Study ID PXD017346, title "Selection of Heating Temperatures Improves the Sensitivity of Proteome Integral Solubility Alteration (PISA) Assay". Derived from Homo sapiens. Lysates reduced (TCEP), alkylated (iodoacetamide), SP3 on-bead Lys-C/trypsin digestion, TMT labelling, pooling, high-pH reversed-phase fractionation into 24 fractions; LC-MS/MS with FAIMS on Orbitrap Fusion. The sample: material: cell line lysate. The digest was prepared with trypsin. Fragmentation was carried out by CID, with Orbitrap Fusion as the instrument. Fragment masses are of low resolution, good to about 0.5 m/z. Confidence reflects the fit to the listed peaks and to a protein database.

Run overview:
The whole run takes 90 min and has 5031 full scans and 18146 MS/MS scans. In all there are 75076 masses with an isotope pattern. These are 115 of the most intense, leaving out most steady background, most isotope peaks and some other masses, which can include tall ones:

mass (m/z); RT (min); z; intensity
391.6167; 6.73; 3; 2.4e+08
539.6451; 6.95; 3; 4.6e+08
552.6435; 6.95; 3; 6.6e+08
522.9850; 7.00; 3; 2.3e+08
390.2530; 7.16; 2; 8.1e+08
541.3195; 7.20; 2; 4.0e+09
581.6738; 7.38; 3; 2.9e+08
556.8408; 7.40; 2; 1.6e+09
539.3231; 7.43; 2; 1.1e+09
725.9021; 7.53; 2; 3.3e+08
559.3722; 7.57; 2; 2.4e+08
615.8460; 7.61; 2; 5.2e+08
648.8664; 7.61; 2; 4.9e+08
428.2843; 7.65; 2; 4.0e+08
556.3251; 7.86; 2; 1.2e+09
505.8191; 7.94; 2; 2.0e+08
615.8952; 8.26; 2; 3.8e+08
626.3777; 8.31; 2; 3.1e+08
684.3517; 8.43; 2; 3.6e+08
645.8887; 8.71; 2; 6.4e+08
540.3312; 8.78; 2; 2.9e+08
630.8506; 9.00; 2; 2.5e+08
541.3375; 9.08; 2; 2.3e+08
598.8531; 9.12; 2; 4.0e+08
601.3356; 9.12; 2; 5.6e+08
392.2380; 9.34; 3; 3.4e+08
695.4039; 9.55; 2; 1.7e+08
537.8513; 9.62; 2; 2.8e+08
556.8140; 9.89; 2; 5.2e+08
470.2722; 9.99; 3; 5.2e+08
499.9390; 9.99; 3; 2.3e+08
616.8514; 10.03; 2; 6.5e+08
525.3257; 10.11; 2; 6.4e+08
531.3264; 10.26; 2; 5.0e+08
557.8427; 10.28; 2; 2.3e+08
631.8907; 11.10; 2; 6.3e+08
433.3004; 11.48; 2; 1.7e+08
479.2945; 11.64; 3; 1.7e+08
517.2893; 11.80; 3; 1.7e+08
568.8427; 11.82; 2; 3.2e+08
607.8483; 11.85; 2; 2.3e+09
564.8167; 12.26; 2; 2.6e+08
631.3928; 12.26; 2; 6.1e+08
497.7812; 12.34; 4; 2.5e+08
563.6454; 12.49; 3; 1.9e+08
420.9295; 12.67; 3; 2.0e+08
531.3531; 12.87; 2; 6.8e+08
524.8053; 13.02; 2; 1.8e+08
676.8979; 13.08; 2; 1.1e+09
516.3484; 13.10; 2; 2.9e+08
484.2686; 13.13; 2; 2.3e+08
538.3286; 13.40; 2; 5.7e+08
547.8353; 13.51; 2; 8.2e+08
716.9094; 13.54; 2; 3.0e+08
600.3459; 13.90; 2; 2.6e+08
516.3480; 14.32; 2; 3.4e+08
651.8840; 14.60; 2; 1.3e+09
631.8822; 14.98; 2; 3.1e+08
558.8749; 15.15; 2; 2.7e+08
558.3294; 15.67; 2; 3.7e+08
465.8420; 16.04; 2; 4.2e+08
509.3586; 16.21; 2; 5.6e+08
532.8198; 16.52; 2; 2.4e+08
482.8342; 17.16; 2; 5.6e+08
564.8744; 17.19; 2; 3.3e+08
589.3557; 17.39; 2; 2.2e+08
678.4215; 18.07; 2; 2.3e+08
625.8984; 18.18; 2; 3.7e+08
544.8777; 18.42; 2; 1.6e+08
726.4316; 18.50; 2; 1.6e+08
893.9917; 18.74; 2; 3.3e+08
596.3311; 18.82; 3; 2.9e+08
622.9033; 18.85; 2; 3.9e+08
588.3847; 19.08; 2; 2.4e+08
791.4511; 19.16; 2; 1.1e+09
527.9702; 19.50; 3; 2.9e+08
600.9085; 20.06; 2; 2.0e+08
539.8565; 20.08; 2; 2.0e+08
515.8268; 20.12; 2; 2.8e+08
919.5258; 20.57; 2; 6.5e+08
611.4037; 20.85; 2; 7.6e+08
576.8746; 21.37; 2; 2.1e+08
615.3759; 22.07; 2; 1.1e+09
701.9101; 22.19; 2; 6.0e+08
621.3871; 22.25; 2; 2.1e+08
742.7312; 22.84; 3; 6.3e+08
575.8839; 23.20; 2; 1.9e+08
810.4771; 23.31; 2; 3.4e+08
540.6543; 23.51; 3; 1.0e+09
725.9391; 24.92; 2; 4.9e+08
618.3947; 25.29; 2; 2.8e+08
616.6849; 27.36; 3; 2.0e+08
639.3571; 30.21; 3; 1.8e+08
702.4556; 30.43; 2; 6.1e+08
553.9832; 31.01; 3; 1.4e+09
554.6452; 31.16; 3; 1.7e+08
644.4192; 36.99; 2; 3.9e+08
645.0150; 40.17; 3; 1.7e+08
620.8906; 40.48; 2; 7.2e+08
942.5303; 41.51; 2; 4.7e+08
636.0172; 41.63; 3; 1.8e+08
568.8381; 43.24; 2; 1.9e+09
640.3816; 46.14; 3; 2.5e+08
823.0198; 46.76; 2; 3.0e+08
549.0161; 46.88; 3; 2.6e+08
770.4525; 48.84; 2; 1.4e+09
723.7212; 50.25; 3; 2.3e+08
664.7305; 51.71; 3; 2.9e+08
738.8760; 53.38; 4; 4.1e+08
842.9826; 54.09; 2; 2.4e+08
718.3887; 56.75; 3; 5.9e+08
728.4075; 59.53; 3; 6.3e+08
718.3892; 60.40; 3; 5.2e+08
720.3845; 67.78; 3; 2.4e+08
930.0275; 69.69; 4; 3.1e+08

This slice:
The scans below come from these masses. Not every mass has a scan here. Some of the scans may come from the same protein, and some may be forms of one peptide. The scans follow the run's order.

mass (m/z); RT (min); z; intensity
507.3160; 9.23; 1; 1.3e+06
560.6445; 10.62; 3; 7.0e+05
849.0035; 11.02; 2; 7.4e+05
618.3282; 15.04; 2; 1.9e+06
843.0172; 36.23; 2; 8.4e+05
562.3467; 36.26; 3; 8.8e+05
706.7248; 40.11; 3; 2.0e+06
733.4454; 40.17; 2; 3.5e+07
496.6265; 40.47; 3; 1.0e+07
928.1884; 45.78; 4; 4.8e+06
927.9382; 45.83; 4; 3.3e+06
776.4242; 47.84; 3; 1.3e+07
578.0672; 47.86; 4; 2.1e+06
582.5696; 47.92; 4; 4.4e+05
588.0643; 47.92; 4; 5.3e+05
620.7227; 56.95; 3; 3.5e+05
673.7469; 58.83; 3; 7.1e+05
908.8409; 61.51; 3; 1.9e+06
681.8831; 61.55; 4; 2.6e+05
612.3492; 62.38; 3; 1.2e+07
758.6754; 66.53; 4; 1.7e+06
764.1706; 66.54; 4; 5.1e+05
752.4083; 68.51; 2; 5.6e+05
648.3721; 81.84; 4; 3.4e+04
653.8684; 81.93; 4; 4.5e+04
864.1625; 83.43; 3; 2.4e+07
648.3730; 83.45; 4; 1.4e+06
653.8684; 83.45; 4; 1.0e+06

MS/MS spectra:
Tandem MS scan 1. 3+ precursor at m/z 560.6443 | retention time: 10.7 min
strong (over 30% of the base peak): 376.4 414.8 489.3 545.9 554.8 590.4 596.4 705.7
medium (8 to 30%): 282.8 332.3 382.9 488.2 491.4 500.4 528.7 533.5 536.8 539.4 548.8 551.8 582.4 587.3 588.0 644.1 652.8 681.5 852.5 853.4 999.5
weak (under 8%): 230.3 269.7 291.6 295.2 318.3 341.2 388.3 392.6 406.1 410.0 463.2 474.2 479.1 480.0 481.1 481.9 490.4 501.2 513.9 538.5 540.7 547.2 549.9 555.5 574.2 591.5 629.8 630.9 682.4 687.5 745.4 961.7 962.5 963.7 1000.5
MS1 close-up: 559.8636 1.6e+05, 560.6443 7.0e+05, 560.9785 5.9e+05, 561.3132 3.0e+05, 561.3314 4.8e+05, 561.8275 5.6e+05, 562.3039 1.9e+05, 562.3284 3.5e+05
Interpreted peaks: {"y(1)": 376.4, "y(2)": 489.3, "y(3)": 590.4, "y(4)": 705.7, "y(5)": 852.5, "y(6)": 999.5, "y(6)^2+": 500.4, "b(3)": 582.4, "b(4)": 681.5, "b(5)^2+": 414.8, "b(6)^2+": 488.2, "b(7)^2+": 545.9, "b(8)^2+": 596.4, "b(9)^2+": 652.8, "y(4)-18": 687.5, "y(6)-18^2+": 491.4, "b(2)-18": 463.2, "b(7)-18^2+": 536.8, "b(8)-18^2+": 587.3, "b(9)-18^2+": 644.1, "precursor-18^3+": 554.8, "y(2) iso1": 490.4, "y(3) iso1": 591.5, "b(4) iso1": 682.4, "y(5) iso1": 853.4, "y(6) iso1": 1000.5}
Possible peptides: {"(tmt)-NHTVM(ox)FDTLK(tmt)": 0.99}
Source protein: Myotubularin-related protein 12 (MTMR12, Q9C0I1)

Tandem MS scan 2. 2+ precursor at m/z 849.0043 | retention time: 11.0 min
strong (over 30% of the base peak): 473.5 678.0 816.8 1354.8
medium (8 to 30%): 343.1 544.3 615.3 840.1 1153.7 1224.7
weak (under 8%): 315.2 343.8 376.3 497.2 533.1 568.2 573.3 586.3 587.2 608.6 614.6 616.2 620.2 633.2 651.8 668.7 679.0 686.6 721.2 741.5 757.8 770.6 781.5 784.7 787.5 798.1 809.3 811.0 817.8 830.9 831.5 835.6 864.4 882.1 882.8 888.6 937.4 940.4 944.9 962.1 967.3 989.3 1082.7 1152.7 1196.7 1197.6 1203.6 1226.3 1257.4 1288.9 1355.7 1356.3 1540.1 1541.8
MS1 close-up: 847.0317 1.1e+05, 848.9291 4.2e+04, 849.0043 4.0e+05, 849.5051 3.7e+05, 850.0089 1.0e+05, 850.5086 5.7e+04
Interpreted peaks: {"y(2)": 473.5, "y(3)": 544.3, "y(4)": 615.3, "y(5)": 686.6, "y(6)": 787.5, "y(7)": 888.6, "y(12)": 1354.8, "y(12)^2+": 678.0, "b(1)": 343.1, "b(9)": 1082.7, "b(10)": 1153.7, "b(11)": 1224.7, "y(6)-17": 770.6, "a(1)": 315.2, "a(11)": 1196.7, "precursor-18^2+": 840.1, "y(4) iso1": 616.2, "y(12) iso1": 1355.7}
Possible peptides: {"(tmt)-IPGPSQTTAAAPK(tmt)": 0.99}
Source protein: Disco-interacting protein 2 homolog A (DIP2A, Q14689)

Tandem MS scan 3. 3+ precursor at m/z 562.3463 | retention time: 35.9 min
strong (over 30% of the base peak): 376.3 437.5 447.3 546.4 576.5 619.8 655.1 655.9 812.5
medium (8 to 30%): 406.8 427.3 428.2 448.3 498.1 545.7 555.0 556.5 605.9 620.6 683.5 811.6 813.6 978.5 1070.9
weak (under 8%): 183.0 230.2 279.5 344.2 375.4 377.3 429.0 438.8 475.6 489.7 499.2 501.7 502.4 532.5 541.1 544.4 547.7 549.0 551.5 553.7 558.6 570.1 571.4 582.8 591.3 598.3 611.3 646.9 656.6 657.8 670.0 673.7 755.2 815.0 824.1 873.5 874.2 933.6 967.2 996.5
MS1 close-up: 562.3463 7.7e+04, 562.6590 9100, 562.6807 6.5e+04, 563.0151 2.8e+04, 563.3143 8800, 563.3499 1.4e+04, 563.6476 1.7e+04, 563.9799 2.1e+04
Interpreted peaks: {"y(1)": 376.3, "y(2)": 447.3, "y(3)": 576.5, "y(6)": 873.5, "y(6)^2+": 437.5, "y(7)^2+": 501.7, "b(1)": 344.2, "b(4)": 683.5, "b(5)": 812.5, "b(5)^2+": 406.8, "b(9)^2+": 619.8, "y(9)-18^2+": 605.9, "b(7)-18": 978.5, "b(8)-18^2+": 546.4, "precursor-18^3+": 556.5, "y(1) iso1": 377.3, "y(2) iso1": 448.3, "b(5) iso1": 813.6}
Possible peptides: {"(tmt)-NLLLEPSLEAK(tmt)": 0.99}
Source protein: Vacuolar protein sorting-associated protein 37A (VPS37A, Q8NEZ2)

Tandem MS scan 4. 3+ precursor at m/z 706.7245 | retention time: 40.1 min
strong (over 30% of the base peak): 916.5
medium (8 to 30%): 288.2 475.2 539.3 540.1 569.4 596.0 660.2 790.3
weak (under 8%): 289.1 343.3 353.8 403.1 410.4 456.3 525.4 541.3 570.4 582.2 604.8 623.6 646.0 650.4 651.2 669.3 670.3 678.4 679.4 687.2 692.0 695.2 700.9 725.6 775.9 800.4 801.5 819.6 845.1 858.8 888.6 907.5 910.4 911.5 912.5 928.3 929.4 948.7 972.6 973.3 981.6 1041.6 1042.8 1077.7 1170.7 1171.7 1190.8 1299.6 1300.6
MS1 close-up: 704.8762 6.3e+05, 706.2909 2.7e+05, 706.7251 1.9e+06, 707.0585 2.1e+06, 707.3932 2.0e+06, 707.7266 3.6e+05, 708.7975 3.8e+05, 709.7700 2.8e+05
Interpreted peaks: {"y(2)": 288.2, "y(5)": 669.3, "y(6)": 800.4, "y(7)": 928.3, "y(8)": 1041.6, "y(9)": 1170.7, "y(10)": 1299.6, "b(2)": 456.3, "b(3)": 569.4, "b(4)^2+": 353.8, "b(5)^2+": 410.4, "b(6)^2+": 475.2, "b(7)": 1077.7, "b(7)^2+": 539.3, "b(8)^2+": 596.0, "b(9)^2+": 660.2, "b(10)^2+": 725.6, "b(11)^2+": 790.3, "b(13)^2+": 916.5, "b(14)^2+": 972.6, "y(7)-17": 911.5, "a(4)": 678.4, "b(3) iso1": 570.4, "y(5) iso1": 670.3, "y(10) iso1": 1300.6}
Possible peptides: {"(tmt)-LLLHLEELQMEHDIR": 0.99}
Source protein: Helicase MOV-10 (MOV10, Q9HCE1)

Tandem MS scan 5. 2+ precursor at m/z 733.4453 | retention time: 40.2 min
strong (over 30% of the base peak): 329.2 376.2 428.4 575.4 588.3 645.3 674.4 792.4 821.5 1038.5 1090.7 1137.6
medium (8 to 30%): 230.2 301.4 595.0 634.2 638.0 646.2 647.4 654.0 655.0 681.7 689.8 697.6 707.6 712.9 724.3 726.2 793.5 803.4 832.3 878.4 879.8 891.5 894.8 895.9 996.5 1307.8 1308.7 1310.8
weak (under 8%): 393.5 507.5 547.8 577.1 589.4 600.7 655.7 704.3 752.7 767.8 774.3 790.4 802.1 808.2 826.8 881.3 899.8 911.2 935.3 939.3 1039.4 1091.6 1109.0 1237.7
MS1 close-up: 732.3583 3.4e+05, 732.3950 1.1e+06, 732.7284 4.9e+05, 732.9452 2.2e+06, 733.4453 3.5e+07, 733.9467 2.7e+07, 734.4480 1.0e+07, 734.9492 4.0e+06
Interpreted peaks: {"y(1)": 376.2, "y(3)": 588.3, "y(4)": 645.3, "y(5)": 792.4, "y(6)": 891.5, "y(7)": 1038.5, "y(8)": 1137.6, "b(1)": 329.2, "b(2)": 428.4, "b(3)": 575.4, "b(4)": 674.4, "b(5)": 821.5, "b(6)": 878.4, "b(8)": 1090.7, "y(5)-18": 774.3, "b(5)-18": 803.4, "precursor-18^2+": 724.3, "y(3) iso1": 589.4, "y(4) iso1": 646.2, "y(5) iso1": 793.5, "y(7) iso1": 1039.4, "b(8) iso1": 1091.6}
Possible peptides: {"(tmt)-VVFVFGPDK(tmt)": 0.99}
Source protein: Peroxiredoxin-6 (PRDX6, P30041)

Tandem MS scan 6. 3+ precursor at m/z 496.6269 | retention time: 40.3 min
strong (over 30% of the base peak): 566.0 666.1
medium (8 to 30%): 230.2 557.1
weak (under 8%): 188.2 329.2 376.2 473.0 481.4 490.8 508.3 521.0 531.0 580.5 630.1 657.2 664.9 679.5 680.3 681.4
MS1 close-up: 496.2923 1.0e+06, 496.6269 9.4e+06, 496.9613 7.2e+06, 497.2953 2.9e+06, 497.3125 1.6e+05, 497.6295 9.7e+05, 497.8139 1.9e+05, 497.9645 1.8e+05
Interpreted peaks: none
Possible peptides: none found

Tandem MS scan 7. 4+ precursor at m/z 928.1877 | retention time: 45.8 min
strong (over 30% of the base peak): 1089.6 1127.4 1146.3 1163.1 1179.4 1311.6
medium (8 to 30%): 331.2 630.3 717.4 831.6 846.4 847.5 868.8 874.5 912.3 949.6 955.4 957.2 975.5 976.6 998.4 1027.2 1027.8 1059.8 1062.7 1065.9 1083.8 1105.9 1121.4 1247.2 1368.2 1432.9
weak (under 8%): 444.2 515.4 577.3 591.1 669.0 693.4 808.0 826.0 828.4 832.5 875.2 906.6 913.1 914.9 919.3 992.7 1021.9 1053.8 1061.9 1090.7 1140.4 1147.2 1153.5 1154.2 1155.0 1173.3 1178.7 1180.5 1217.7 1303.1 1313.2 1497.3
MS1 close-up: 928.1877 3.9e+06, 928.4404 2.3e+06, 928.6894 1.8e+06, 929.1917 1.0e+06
Interpreted peaks: {"y(3)": 331.2, "y(5)": 515.4, "y(6)": 630.3, "y(7)": 717.4, "y(8)": 846.4, "y(9)": 975.5, "y(11)": 1217.7, "y(13)^2+": 693.4, "y(29)^3+": 1089.6, "b(8)": 1153.5, "b(16)^2+": 1062.7, "b(17)^2+": 1105.9, "b(18)^2+": 1163.1, "b(20)^2+": 1247.2, "b(21)^2+": 1311.6, "b(22)^2+": 1368.2, "b(23)^2+": 1432.9, "b(24)^2+": 1497.3, "y(8)-18": 828.4, "b(18)-18^2+": 1154.2, "y(8) iso1": 847.5, "y(9) iso1": 976.6}
Possible peptides: {"(tmt)-ITFPGC(cam)FTN(deam)TC(cam)C(cam)SHPLSNPAELEESDALGVR": 0.75, "(tmt)-ITFPGC(cam)FTNTC(cam)C(cam)SHPLSN(deam)PAELEESDALGVR": 0.10}
The site of the modification is ambiguous.
Source protein: Isopentenyl-diphosphate Delta-isomerase 1 (IDI1, Q13907)

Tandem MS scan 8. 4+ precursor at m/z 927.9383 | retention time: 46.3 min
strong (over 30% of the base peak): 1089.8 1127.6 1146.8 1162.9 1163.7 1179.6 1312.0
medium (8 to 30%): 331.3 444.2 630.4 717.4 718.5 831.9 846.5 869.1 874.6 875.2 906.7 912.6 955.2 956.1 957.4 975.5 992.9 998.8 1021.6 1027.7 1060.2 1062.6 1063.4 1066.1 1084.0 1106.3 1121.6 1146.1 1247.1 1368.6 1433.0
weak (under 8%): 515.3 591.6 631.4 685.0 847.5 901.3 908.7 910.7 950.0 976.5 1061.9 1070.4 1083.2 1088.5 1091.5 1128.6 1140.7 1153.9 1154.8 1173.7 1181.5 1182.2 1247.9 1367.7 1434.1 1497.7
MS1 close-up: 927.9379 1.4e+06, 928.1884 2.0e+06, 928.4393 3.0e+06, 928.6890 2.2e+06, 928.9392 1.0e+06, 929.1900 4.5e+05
Interpreted peaks: {"y(3)": 331.3, "y(5)": 515.3, "y(6)": 630.4, "y(7)": 717.4, "y(8)": 846.5, "y(9)": 975.5, "y(10)": 1088.5, "b(16)^2+": 1061.9, "b(18)^2+": 1162.9, "y(4) or b(2)": 444.2, "b(14)^2+ or y(9)-18": 957.4, "y(6) iso1": 631.4, "y(7) iso1": 718.5, "y(8) iso1": 847.5, "y(9) iso1": 976.5}
Possible peptides: {"(tmt)-ITFPGC(cam)FTNTC(cam)C(cam)SHPLSNPAELEESDALGVR": 0.99}
Source protein: Isopentenyl-diphosphate Delta-isomerase 1 (IDI1, Q13907)

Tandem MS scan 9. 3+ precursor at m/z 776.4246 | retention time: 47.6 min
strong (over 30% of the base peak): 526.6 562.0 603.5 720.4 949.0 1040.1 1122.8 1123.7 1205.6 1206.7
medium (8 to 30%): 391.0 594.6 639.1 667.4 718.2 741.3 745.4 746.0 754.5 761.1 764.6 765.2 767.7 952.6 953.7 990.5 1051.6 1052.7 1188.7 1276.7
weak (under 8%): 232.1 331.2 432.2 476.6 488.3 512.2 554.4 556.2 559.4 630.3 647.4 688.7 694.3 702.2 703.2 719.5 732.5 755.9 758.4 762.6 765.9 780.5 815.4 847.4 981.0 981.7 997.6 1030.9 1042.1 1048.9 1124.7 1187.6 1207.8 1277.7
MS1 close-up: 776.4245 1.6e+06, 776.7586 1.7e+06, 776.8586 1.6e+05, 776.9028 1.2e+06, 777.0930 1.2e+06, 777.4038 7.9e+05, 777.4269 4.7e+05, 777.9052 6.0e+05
Interpreted peaks: {"y(2)": 232.1, "y(3)": 331.2, "y(4)": 432.2, "y(6)": 647.4, "y(8)": 847.4, "y(11)": 1205.6, "y(11)^2+": 603.5, "y(12)": 1276.7, "y(12)^2+": 639.1, "y(14)^2+": 746.0, "b(4)": 554.4, "b(6)": 780.5, "b(6)^2+": 391.0, "b(8)": 952.6, "b(9)": 1051.6, "b(9)^2+": 526.6, "b(10)": 1122.8, "b(10)^2+": 562.0, "b(13)^2+": 741.3, "y(11)-17": 1188.7, "b(6)-18": 762.6, "b(5) or b(12)^2+": 667.4, "b(18)-18^2+ or b(18)-17^2+": 990.5, "b(8) iso1": 953.7, "b(9) iso1": 1052.7, "b(10) iso1": 1123.7, "y(11) iso1": 1206.7, "y(12) iso1": 1277.7}
Possible peptides: {"(tmt)-PGGLLLGDVAPNFEANTTVGR": 0.99}
Source protein: Peroxiredoxin-6 (PRDX6, P30041)

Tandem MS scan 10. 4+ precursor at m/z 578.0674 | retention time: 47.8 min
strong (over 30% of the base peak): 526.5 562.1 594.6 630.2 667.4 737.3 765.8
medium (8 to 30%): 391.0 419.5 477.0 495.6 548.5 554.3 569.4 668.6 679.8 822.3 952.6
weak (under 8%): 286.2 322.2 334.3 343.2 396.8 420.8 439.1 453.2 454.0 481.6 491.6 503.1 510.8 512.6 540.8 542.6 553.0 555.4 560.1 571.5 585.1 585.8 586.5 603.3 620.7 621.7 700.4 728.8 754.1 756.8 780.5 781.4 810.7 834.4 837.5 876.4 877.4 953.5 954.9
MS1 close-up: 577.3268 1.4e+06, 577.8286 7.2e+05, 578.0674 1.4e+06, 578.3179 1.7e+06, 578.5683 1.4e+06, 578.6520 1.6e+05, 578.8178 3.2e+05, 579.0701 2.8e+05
Interpreted peaks: {"y(11)^2+": 594.6, "y(12)^2+": 630.2, "y(13)^2+": 679.8, "y(14)^2+": 737.3, "y(15)^2+": 765.8, "y(16)^2+": 822.3, "b(4)": 554.3, "b(6)": 780.5, "b(6)^2+": 391.0, "b(7)^2+": 419.5, "b(8)": 952.6, "b(8)^2+": 477.0, "b(9)^2+": 526.5, "b(10)^2+": 562.1, "b(10)-18^2+": 553.0, "b(5) or b(12)^2+": 667.4, "b(4) iso1": 555.4, "b(8) iso1": 953.5}
Possible peptides: {"(tmt)-PGGLLLGDVAPNFEANTT(-h2o)VGR": 0.20, "(tmt)-PGGLLLGDVAPNFEANT(-h2o)TVGR": 0.15}
The site of the modification is ambiguous.
Source protein: Peroxiredoxin-6 (PRDX6, P30041), if the peptide is right

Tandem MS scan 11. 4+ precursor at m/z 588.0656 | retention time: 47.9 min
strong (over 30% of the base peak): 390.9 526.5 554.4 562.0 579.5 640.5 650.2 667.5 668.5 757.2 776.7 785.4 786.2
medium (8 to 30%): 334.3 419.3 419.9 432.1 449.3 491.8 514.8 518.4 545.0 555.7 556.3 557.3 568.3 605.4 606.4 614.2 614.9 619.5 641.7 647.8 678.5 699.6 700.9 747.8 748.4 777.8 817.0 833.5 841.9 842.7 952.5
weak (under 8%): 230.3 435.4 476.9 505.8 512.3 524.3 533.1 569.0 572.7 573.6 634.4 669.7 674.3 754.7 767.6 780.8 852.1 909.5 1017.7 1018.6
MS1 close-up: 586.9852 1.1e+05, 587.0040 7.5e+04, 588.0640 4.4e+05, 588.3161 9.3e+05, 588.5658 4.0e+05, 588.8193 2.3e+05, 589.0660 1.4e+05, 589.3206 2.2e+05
Relative to scan 9, the neutral mass is about 21.98 Da heavier. The peaks in common include scan 9's b(4), b(6), b(6)^2+, b(8), b(10)^2+ and y(4). Shifted by that mass, divided by the ion's charge: scan 9's y(11)^2+ to 614.2, y(12)^2+ to 650.2, y(14)^2+ to 757.2.
Interpreted peaks: {"y(4)": 432.1, "y(8)^2+": 435.4, "y(11)^2+": 614.2, "y(12)^2+": 650.2, "y(13)^2+": 699.6, "y(14)^2+": 757.2, "y(15)^2+": 785.4, "y(16)^2+": 841.9, "b(4)": 554.4, "b(6)": 780.8, "b(6)^2+": 390.9, "b(8)": 952.5, "b(10)^2+": 562.0, "b(15)^2+": 852.1, "y(11)-18^2+": 605.4, "b(5) or b(12)^2+": 667.5}
Possible peptides: {"(tmt)-PGGLLLGDVAPNFEANTTVGR plus a sodium ion in place of a proton (+21.982 Da), site not determined": 0.90}
Source protein: Peroxiredoxin-6 (PRDX6, P30041)

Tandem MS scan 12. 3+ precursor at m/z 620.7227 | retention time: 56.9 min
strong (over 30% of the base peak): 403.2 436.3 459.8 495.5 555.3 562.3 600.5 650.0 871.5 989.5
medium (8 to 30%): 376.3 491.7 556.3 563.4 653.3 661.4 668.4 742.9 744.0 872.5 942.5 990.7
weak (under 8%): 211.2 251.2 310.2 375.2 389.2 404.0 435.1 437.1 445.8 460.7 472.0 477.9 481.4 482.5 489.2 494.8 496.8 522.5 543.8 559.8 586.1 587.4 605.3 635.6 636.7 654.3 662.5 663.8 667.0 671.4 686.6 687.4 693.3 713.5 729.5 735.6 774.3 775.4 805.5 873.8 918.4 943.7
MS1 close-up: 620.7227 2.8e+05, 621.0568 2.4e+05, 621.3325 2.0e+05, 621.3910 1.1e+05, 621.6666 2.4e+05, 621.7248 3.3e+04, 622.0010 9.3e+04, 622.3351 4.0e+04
Interpreted peaks: {"y(1)": 376.3, "y(2)": 562.3, "y(3)": 661.4, "y(5)": 871.5, "y(6)": 942.5, "y(9)^2+": 653.3, "b(3)": 555.3, "b(4)": 668.4, "b(5)": 805.5, "b(5)^2+": 403.2, "b(6)^2+": 459.8, "b(7)": 989.5, "b(7)^2+": 495.5, "b(8)^2+": 543.8, "b(9)^2+": 600.5, "b(10)^2+": 650.0, "b(11)^2+": 742.9, "y(5)^2+ or y(9)^3+": 436.3, "b(3) iso1": 556.3, "y(2) iso1": 563.4, "y(3) iso1": 662.5, "y(5) iso1": 872.5, "y(6) iso1": 943.7, "b(7) iso1": 990.7}
Possible peptides: {"(tmt)-PLDLHLAPLVWK(tmt)": 0.99}
Source protein: Probable E3 ubiquitin-protein ligase HERC1 (HERC1, Q15751)

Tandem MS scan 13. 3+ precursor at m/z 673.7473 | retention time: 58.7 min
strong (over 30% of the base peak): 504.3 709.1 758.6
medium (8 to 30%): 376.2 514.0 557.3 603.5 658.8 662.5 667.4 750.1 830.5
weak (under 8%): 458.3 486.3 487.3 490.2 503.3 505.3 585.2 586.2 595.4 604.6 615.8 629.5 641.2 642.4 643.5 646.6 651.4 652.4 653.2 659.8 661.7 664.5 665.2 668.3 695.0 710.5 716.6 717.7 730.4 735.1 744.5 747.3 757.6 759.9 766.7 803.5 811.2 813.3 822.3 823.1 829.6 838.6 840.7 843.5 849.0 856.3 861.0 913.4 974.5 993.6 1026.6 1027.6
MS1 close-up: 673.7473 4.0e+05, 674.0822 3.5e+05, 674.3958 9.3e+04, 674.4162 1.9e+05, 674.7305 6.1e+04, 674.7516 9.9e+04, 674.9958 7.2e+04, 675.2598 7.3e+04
Interpreted peaks: {"y(1)": 376.2, "y(2)": 504.3, "y(3)": 603.5, "y(5)": 830.5, "y(6)": 993.6, "b(2)": 458.3, "b(3)": 557.3, "b(7)": 913.4, "b(8)": 1026.6, "b(8)^2+": 514.0, "b(11)^2+": 709.1, "b(12)^2+": 758.6, "y(2) iso1": 505.3, "y(3) iso1": 604.6, "b(8) iso1": 1027.6}
Possible peptides: {"(tmt)-DIVISVGIYNLVQK(tmt)": 0.99}
Source protein: X-ray repair cross-complementing protein 6 (XRCC6, P12956)

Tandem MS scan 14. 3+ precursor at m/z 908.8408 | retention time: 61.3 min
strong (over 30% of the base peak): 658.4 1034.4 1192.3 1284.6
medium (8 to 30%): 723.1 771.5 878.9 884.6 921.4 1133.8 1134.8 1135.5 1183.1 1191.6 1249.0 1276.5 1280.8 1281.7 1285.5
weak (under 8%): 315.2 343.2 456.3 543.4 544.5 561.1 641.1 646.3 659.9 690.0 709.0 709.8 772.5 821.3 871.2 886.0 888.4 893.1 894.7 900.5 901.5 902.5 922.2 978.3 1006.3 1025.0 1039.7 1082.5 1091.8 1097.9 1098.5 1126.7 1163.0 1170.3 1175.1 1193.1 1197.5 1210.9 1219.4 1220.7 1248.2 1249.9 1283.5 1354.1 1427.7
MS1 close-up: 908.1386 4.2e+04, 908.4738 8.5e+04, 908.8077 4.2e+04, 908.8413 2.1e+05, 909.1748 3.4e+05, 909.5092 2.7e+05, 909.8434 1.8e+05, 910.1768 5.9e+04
Interpreted peaks: {"y(11)": 1126.7, "y(13)": 1280.8, "y(13)^2+": 641.1, "y(17)^2+": 921.4, "y(19)^2+": 1034.4, "y(20)^2+": 1091.8, "y(21)^2+": 1135.5, "y(22)^2+": 1191.6, "b(1)": 343.2, "b(2)": 456.3, "b(3)": 543.4, "b(4)": 658.4, "b(5)": 771.5, "b(6)": 884.6, "b(10)^2+": 723.1, "b(21)^2+": 1219.4, "b(5) iso1": 772.5, "y(13) iso1": 1281.7}
Possible peptides: {"(tmt)-ILSDLLPFC(cam)RPGPEGQLAATALR": 0.99}
Source protein: Rho guanine nucleotide exchange factor 1 (ARHGEF1, Q92888)

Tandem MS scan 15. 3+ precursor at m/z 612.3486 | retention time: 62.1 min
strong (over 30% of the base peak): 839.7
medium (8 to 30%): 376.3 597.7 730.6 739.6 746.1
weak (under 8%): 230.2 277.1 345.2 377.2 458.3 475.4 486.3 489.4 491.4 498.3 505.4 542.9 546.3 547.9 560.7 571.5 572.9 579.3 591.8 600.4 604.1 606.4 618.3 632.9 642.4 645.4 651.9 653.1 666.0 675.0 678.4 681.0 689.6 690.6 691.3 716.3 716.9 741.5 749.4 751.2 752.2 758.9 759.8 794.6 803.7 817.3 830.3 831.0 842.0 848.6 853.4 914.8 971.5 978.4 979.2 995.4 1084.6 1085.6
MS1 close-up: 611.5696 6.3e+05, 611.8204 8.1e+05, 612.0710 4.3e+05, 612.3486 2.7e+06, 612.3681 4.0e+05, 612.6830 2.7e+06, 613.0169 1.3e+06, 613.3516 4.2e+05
Interpreted peaks: {"y(1)": 376.3, "y(8)^2+": 597.7, "y(10)^2+": 689.6, "y(11)^2+": 746.1, "b(1)": 345.2, "b(4)": 642.4, "b(11)^2+": 730.6, "y(6)-18^2+": 489.4, "precursor-18^3+": 606.4, "y(1) iso1": 377.2}
Possible peptides: {"(tmt)-DLLAVVFYGTEK(tmt) and a sodium ion in place of a proton (+21.982 Da), position not fixed by the fragments": 0.90}
Source protein: X-ray repair cross-complementing protein 6 (XRCC6, P12956)

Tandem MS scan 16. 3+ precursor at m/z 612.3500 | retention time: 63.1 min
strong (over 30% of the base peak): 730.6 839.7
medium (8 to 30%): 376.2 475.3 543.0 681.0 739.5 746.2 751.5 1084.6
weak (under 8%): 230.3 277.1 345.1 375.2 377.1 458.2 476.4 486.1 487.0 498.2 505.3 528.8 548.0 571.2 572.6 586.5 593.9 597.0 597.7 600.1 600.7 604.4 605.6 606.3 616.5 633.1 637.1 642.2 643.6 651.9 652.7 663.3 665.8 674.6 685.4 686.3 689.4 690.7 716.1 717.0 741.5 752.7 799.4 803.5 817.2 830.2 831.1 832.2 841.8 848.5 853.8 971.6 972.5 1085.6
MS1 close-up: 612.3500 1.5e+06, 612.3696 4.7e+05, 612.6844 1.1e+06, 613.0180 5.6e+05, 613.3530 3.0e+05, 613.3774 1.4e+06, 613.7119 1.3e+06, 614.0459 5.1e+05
Same precursor as scan 15. Recurring here: that scan's b(1), b(4), b(11)^2+, y(1), y(10)^2+ and y(11)^2+.
Interpreted peaks: {"y(1)": 376.2, "y(10)^2+": 689.4, "y(11)^2+": 746.2, "b(1)": 345.1, "b(3)": 571.2, "b(4)": 642.2, "b(5)": 741.5, "b(9)^2+": 604.4, "b(11)^2+": 730.6, "precursor-18^3+": 606.3, "y(1) iso1": 377.1}
Possible peptides: {"(tmt)-DLLAVVFYGTEK(tmt), carrying a sodium ion in place of a proton (+21.982 Da) at an undetermined site": 0.90}
Source protein: X-ray repair cross-complementing protein 6 (XRCC6, P12956)

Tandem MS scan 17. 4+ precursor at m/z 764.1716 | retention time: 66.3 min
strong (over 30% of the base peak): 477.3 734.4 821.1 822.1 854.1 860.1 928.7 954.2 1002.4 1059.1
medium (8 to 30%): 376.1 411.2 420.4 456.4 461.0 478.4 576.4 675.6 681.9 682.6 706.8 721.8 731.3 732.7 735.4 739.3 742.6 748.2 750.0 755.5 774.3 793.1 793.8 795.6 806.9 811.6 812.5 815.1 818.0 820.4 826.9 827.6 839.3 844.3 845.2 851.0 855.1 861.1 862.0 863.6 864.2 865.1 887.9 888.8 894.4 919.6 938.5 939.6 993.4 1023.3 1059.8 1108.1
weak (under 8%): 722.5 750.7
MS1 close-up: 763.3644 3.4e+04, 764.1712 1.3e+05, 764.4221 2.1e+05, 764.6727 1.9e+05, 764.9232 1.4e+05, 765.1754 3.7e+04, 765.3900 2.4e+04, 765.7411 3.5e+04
Interpreted peaks: {"y(1)": 376.1, "y(2)": 477.3, "y(3)": 576.4, "y(5)": 734.4, "y(11)^2+": 750.0, "y(13)^2+": 864.2, "y(14)^2+": 928.7, "y(15)^2+": 1002.4, "y(17)^2+": 1108.1, "b(2)": 456.4, "b(7)": 938.5, "b(11)^2+": 721.8, "b(15)^2+": 954.2, "y(2) iso1": 478.4, "y(5) iso1": 735.4, "b(7) iso1": 939.6}
Possible peptides: {"(tmt)-LLPQGTVIFEDISIEHFEGTVTK(tmt) and a sodium ion in place of a proton (+21.982 Da), position not fixed by the fragments": 0.90}
Source protein: Cold shock domain-containing protein E1 (CSDE1, O75534)

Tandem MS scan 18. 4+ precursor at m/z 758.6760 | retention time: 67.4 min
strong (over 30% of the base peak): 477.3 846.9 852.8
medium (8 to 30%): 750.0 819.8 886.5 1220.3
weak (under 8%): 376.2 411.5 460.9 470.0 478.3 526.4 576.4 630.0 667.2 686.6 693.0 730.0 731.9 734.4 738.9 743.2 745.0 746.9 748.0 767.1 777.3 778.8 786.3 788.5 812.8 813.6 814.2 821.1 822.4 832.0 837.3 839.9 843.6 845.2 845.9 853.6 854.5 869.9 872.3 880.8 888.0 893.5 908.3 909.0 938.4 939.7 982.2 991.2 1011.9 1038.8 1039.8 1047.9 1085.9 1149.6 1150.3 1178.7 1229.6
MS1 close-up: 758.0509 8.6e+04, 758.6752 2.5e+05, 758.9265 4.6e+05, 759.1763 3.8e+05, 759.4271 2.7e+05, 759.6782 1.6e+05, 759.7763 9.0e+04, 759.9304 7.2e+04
Against scan 17, the neutral mass is about 21.98 Da lighter. Shared peaks include that scan's y(1) and y(2). Moved by the same mass, divided by the ion's charge: scan 17's y(13)^2+ to 852.8.
Interpreted peaks: {"y(1)": 376.2, "y(2)": 477.3, "y(13)^2+": 852.8, "y(2) iso1": 478.3}
Possible peptides: {"(tmt)-LLPQGTVIFEDISIEHFEGTVTK(tmt)": 0.90}
Source protein: Cold shock domain-containing protein E1 (CSDE1, O75534)

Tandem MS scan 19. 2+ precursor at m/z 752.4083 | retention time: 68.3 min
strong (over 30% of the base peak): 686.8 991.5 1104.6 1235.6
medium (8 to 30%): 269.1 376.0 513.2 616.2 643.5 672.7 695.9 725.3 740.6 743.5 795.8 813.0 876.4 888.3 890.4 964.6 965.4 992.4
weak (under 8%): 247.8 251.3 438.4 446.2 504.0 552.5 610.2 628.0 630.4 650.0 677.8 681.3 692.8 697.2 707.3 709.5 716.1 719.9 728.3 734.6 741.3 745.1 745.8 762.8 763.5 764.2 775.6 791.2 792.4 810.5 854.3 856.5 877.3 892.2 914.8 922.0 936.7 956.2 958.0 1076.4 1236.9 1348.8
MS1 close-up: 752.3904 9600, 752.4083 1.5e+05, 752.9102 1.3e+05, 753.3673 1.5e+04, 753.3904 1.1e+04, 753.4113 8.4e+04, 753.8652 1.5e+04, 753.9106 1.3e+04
Interpreted peaks: {"y(2)": 269.1, "y(4)": 513.2, "y(6)": 741.3, "y(7)": 888.3, "b(2)": 446.2, "b(4)": 616.2, "b(6)": 876.4, "b(7)": 991.5, "b(8)": 1104.6, "b(9)": 1235.6, "b(10)^2+": 686.8, "y(5)-18": 610.2, "precursor-18^2+": 743.5, "b(7) iso1": 992.4}
Possible peptides: {"(tmt)-DTGIFLDLMHL": 0.99}
Source protein: X-ray repair cross-complementing protein 6 (XRCC6, P12956)

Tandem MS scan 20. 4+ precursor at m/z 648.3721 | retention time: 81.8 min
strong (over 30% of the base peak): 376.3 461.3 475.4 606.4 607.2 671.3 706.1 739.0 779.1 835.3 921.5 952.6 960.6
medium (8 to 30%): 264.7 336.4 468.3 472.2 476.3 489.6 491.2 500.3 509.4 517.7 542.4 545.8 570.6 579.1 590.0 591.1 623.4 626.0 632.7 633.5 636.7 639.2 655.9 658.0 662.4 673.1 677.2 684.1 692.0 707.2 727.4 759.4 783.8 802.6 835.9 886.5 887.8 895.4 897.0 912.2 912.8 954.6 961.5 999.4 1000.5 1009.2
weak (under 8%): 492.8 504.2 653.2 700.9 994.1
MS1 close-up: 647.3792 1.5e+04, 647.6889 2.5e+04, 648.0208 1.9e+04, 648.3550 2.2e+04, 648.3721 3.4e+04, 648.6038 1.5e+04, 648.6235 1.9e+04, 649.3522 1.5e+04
Interpreted peaks: {"y(1)": 376.3, "y(2)": 491.2, "y(3)": 606.4, "y(4)": 677.2, "y(6)": 921.5, "y(6)^2+": 461.3, "y(12)^2+": 835.3, "y(14)^2+": 912.2, "y(15)^2+": 960.6, "b(3)": 570.6, "b(4)": 671.3, "b(10)^2+": 655.9, "b(12)^2+": 779.1, "a(3)": 542.4}
Possible peptides: {"(tmt)-IQVTPPGFQLVFLPFADDK(tmt)": 0.99}
Source protein: X-ray repair cross-complementing protein 6 (XRCC6, P12956)

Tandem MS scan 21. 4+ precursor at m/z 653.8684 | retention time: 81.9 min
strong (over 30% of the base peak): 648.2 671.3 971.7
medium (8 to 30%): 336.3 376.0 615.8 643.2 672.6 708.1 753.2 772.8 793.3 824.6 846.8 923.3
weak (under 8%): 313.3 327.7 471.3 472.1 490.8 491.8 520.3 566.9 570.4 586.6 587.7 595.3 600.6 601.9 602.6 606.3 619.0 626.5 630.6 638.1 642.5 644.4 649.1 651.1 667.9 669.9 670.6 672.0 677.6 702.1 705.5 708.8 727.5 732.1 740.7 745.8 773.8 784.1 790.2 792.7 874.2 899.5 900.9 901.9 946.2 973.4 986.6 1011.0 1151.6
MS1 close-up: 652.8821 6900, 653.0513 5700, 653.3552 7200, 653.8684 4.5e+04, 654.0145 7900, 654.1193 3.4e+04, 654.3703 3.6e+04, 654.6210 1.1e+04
Interpreted peaks: none
Possible peptides: no confident match

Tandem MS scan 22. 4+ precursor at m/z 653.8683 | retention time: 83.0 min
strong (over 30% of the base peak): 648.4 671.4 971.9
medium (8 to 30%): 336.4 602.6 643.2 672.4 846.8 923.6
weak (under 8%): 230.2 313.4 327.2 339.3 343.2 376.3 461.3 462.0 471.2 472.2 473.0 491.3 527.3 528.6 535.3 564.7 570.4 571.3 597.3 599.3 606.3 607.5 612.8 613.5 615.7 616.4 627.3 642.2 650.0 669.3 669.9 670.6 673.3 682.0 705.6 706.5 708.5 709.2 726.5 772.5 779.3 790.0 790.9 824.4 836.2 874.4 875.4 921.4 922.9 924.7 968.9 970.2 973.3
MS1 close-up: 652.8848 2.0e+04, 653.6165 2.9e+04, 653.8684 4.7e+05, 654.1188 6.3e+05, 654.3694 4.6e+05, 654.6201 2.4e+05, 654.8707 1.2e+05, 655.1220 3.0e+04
Interpreted peaks: none
Possible peptides: none found

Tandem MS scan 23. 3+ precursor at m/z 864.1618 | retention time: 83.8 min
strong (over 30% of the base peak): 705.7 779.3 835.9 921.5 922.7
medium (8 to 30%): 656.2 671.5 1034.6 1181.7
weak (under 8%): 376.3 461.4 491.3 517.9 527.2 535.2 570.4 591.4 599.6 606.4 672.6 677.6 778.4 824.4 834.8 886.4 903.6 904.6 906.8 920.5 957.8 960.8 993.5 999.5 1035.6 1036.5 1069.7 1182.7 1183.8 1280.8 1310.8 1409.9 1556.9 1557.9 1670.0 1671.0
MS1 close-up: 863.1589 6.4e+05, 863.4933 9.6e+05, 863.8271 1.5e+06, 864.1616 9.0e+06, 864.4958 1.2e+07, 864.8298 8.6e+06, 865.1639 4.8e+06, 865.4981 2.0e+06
Same neutral mass as scan 20, at another charge, but 2 min later. The peaks in common include that scan's b(4), b(10)^2+, b(12)^2+, y(1), y(3), y(4), y(6) and y(6)^2+.
Interpreted peaks: {"y(1)": 376.3, "y(3)": 606.4, "y(4)": 677.6, "y(5)": 824.4, "y(6)": 921.5, "y(6)^2+": 461.4, "y(7)": 1034.6, "y(7)^2+": 517.9, "y(8)": 1181.7, "y(9)": 1280.8, "b(3)": 570.4, "b(4)": 671.5, "b(8)": 1069.7, "b(9)^2+": 599.6, "b(10)": 1310.8, "b(10)^2+": 656.2, "b(11)": 1409.9, "b(11)^2+": 705.7, "b(12)": 1556.9, "b(12)^2+": 779.3, "b(13)": 1670.0, "b(13)^2+": 835.9, "b(16)^2+": 993.5, "b(4) iso1": 672.6, "y(7) iso1": 1035.6, "y(8) iso1": 1182.7, "b(12) iso1": 1557.9, "b(13) iso1": 1671.0}
Possible peptides: {"(tmt)-IQVTPPGFQLVFLPFADDK(tmt)": 0.99}
Source protein: X-ray repair cross-complementing protein 6 (XRCC6, P12956)

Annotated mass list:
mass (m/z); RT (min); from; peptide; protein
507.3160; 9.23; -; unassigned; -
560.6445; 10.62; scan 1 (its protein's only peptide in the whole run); (tmt)-NHTVM(ox)FDTLK(tmt); MTMR12 (rests on one peptide)
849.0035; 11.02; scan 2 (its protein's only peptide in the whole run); (tmt)-IPGPSQTTAAAPK(tmt); DIP2A (rests on one peptide)
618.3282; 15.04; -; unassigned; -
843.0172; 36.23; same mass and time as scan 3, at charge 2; (tmt)-NLLLEPSLEAK(tmt); VPS37A
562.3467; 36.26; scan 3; (tmt)-NLLLEPSLEAK(tmt); VPS37A
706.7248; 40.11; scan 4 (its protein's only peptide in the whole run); (tmt)-LLLHLEELQMEHDIR; MOV10 (rests on one peptide)
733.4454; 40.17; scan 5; (tmt)-VVFVFGPDK(tmt); PRDX6
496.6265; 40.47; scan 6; unassigned; -
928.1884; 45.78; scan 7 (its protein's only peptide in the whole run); (tmt)-ITFPGC(cam)FTN(deam)TC(cam)C(cam)SHPLSNPAELEESDALGVR (site uncertain); IDI1 (rests on one peptide)
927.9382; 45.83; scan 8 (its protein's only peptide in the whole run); (tmt)-ITFPGC(cam)FTNTC(cam)C(cam)SHPLSNPAELEESDALGVR; IDI1 (rests on one peptide)
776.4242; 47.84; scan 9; (tmt)-PGGLLLGDVAPNFEANTTVGR; PRDX6
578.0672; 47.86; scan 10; (tmt)-PGGLLLGDVAPNFEANTT(-h2o)VGR (only a guess); PRDX6, if the peptide is right
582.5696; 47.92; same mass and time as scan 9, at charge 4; (tmt)-PGGLLLGDVAPNFEANTTVGR; PRDX6
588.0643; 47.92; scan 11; (tmt)-PGGLLLGDVAPNFEANTTVGR plus a sodium ion in place of a proton (+21.982 Da), site not determined; PRDX6
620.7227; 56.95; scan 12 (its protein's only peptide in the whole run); (tmt)-PLDLHLAPLVWK(tmt); HERC1 (rests on one peptide)
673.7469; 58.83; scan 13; (tmt)-DIVISVGIYNLVQK(tmt); XRCC6
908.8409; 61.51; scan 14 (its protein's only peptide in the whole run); (tmt)-ILSDLLPFC(cam)RPGPEGQLAATALR; ARHGEF1 (rests on one peptide)
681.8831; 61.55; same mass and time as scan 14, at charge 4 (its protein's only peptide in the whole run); (tmt)-ILSDLLPFC(cam)RPGPEGQLAATALR; ARHGEF1 (rests on one peptide)
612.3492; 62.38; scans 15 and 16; (tmt)-DLLAVVFYGTEK(tmt), carrying a sodium ion in place of a proton (+21.982 Da) at an undetermined site; XRCC6
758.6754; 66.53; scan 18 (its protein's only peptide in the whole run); (tmt)-LLPQGTVIFEDISIEHFEGTVTK(tmt); CSDE1 (rests on one peptide)
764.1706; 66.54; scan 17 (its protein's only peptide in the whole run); (tmt)-LLPQGTVIFEDISIEHFEGTVTK(tmt) and a sodium ion in place of a proton (+21.982 Da), position not fixed by the fragments; CSDE1 (rests on one peptide)
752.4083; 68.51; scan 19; (tmt)-DTGIFLDLMHL; XRCC6
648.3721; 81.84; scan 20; (tmt)-IQVTPPGFQLVFLPFADDK(tmt); XRCC6
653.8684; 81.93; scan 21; unassigned; -
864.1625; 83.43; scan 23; (tmt)-IQVTPPGFQLVFLPFADDK(tmt); XRCC6
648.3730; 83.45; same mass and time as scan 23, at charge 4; (tmt)-IQVTPPGFQLVFLPFADDK(tmt); XRCC6
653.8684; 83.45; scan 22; unassigned; -

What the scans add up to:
- Scans 5, 9 and 11: 2 peptides of Peroxiredoxin-6 (PRDX6, P30041). These scans cover residues 2-22 and 133-141 of its 224 residues. Scan 10 may belong here too.
- Scans 13, 15, 16, 19, 20 and 23: 4 peptides of X-ray repair cross-complementing protein 6 (XRCC6, P12956). These scans cover residues 81-92, 195-205, 266-279 and 425-443 of its 609 residues.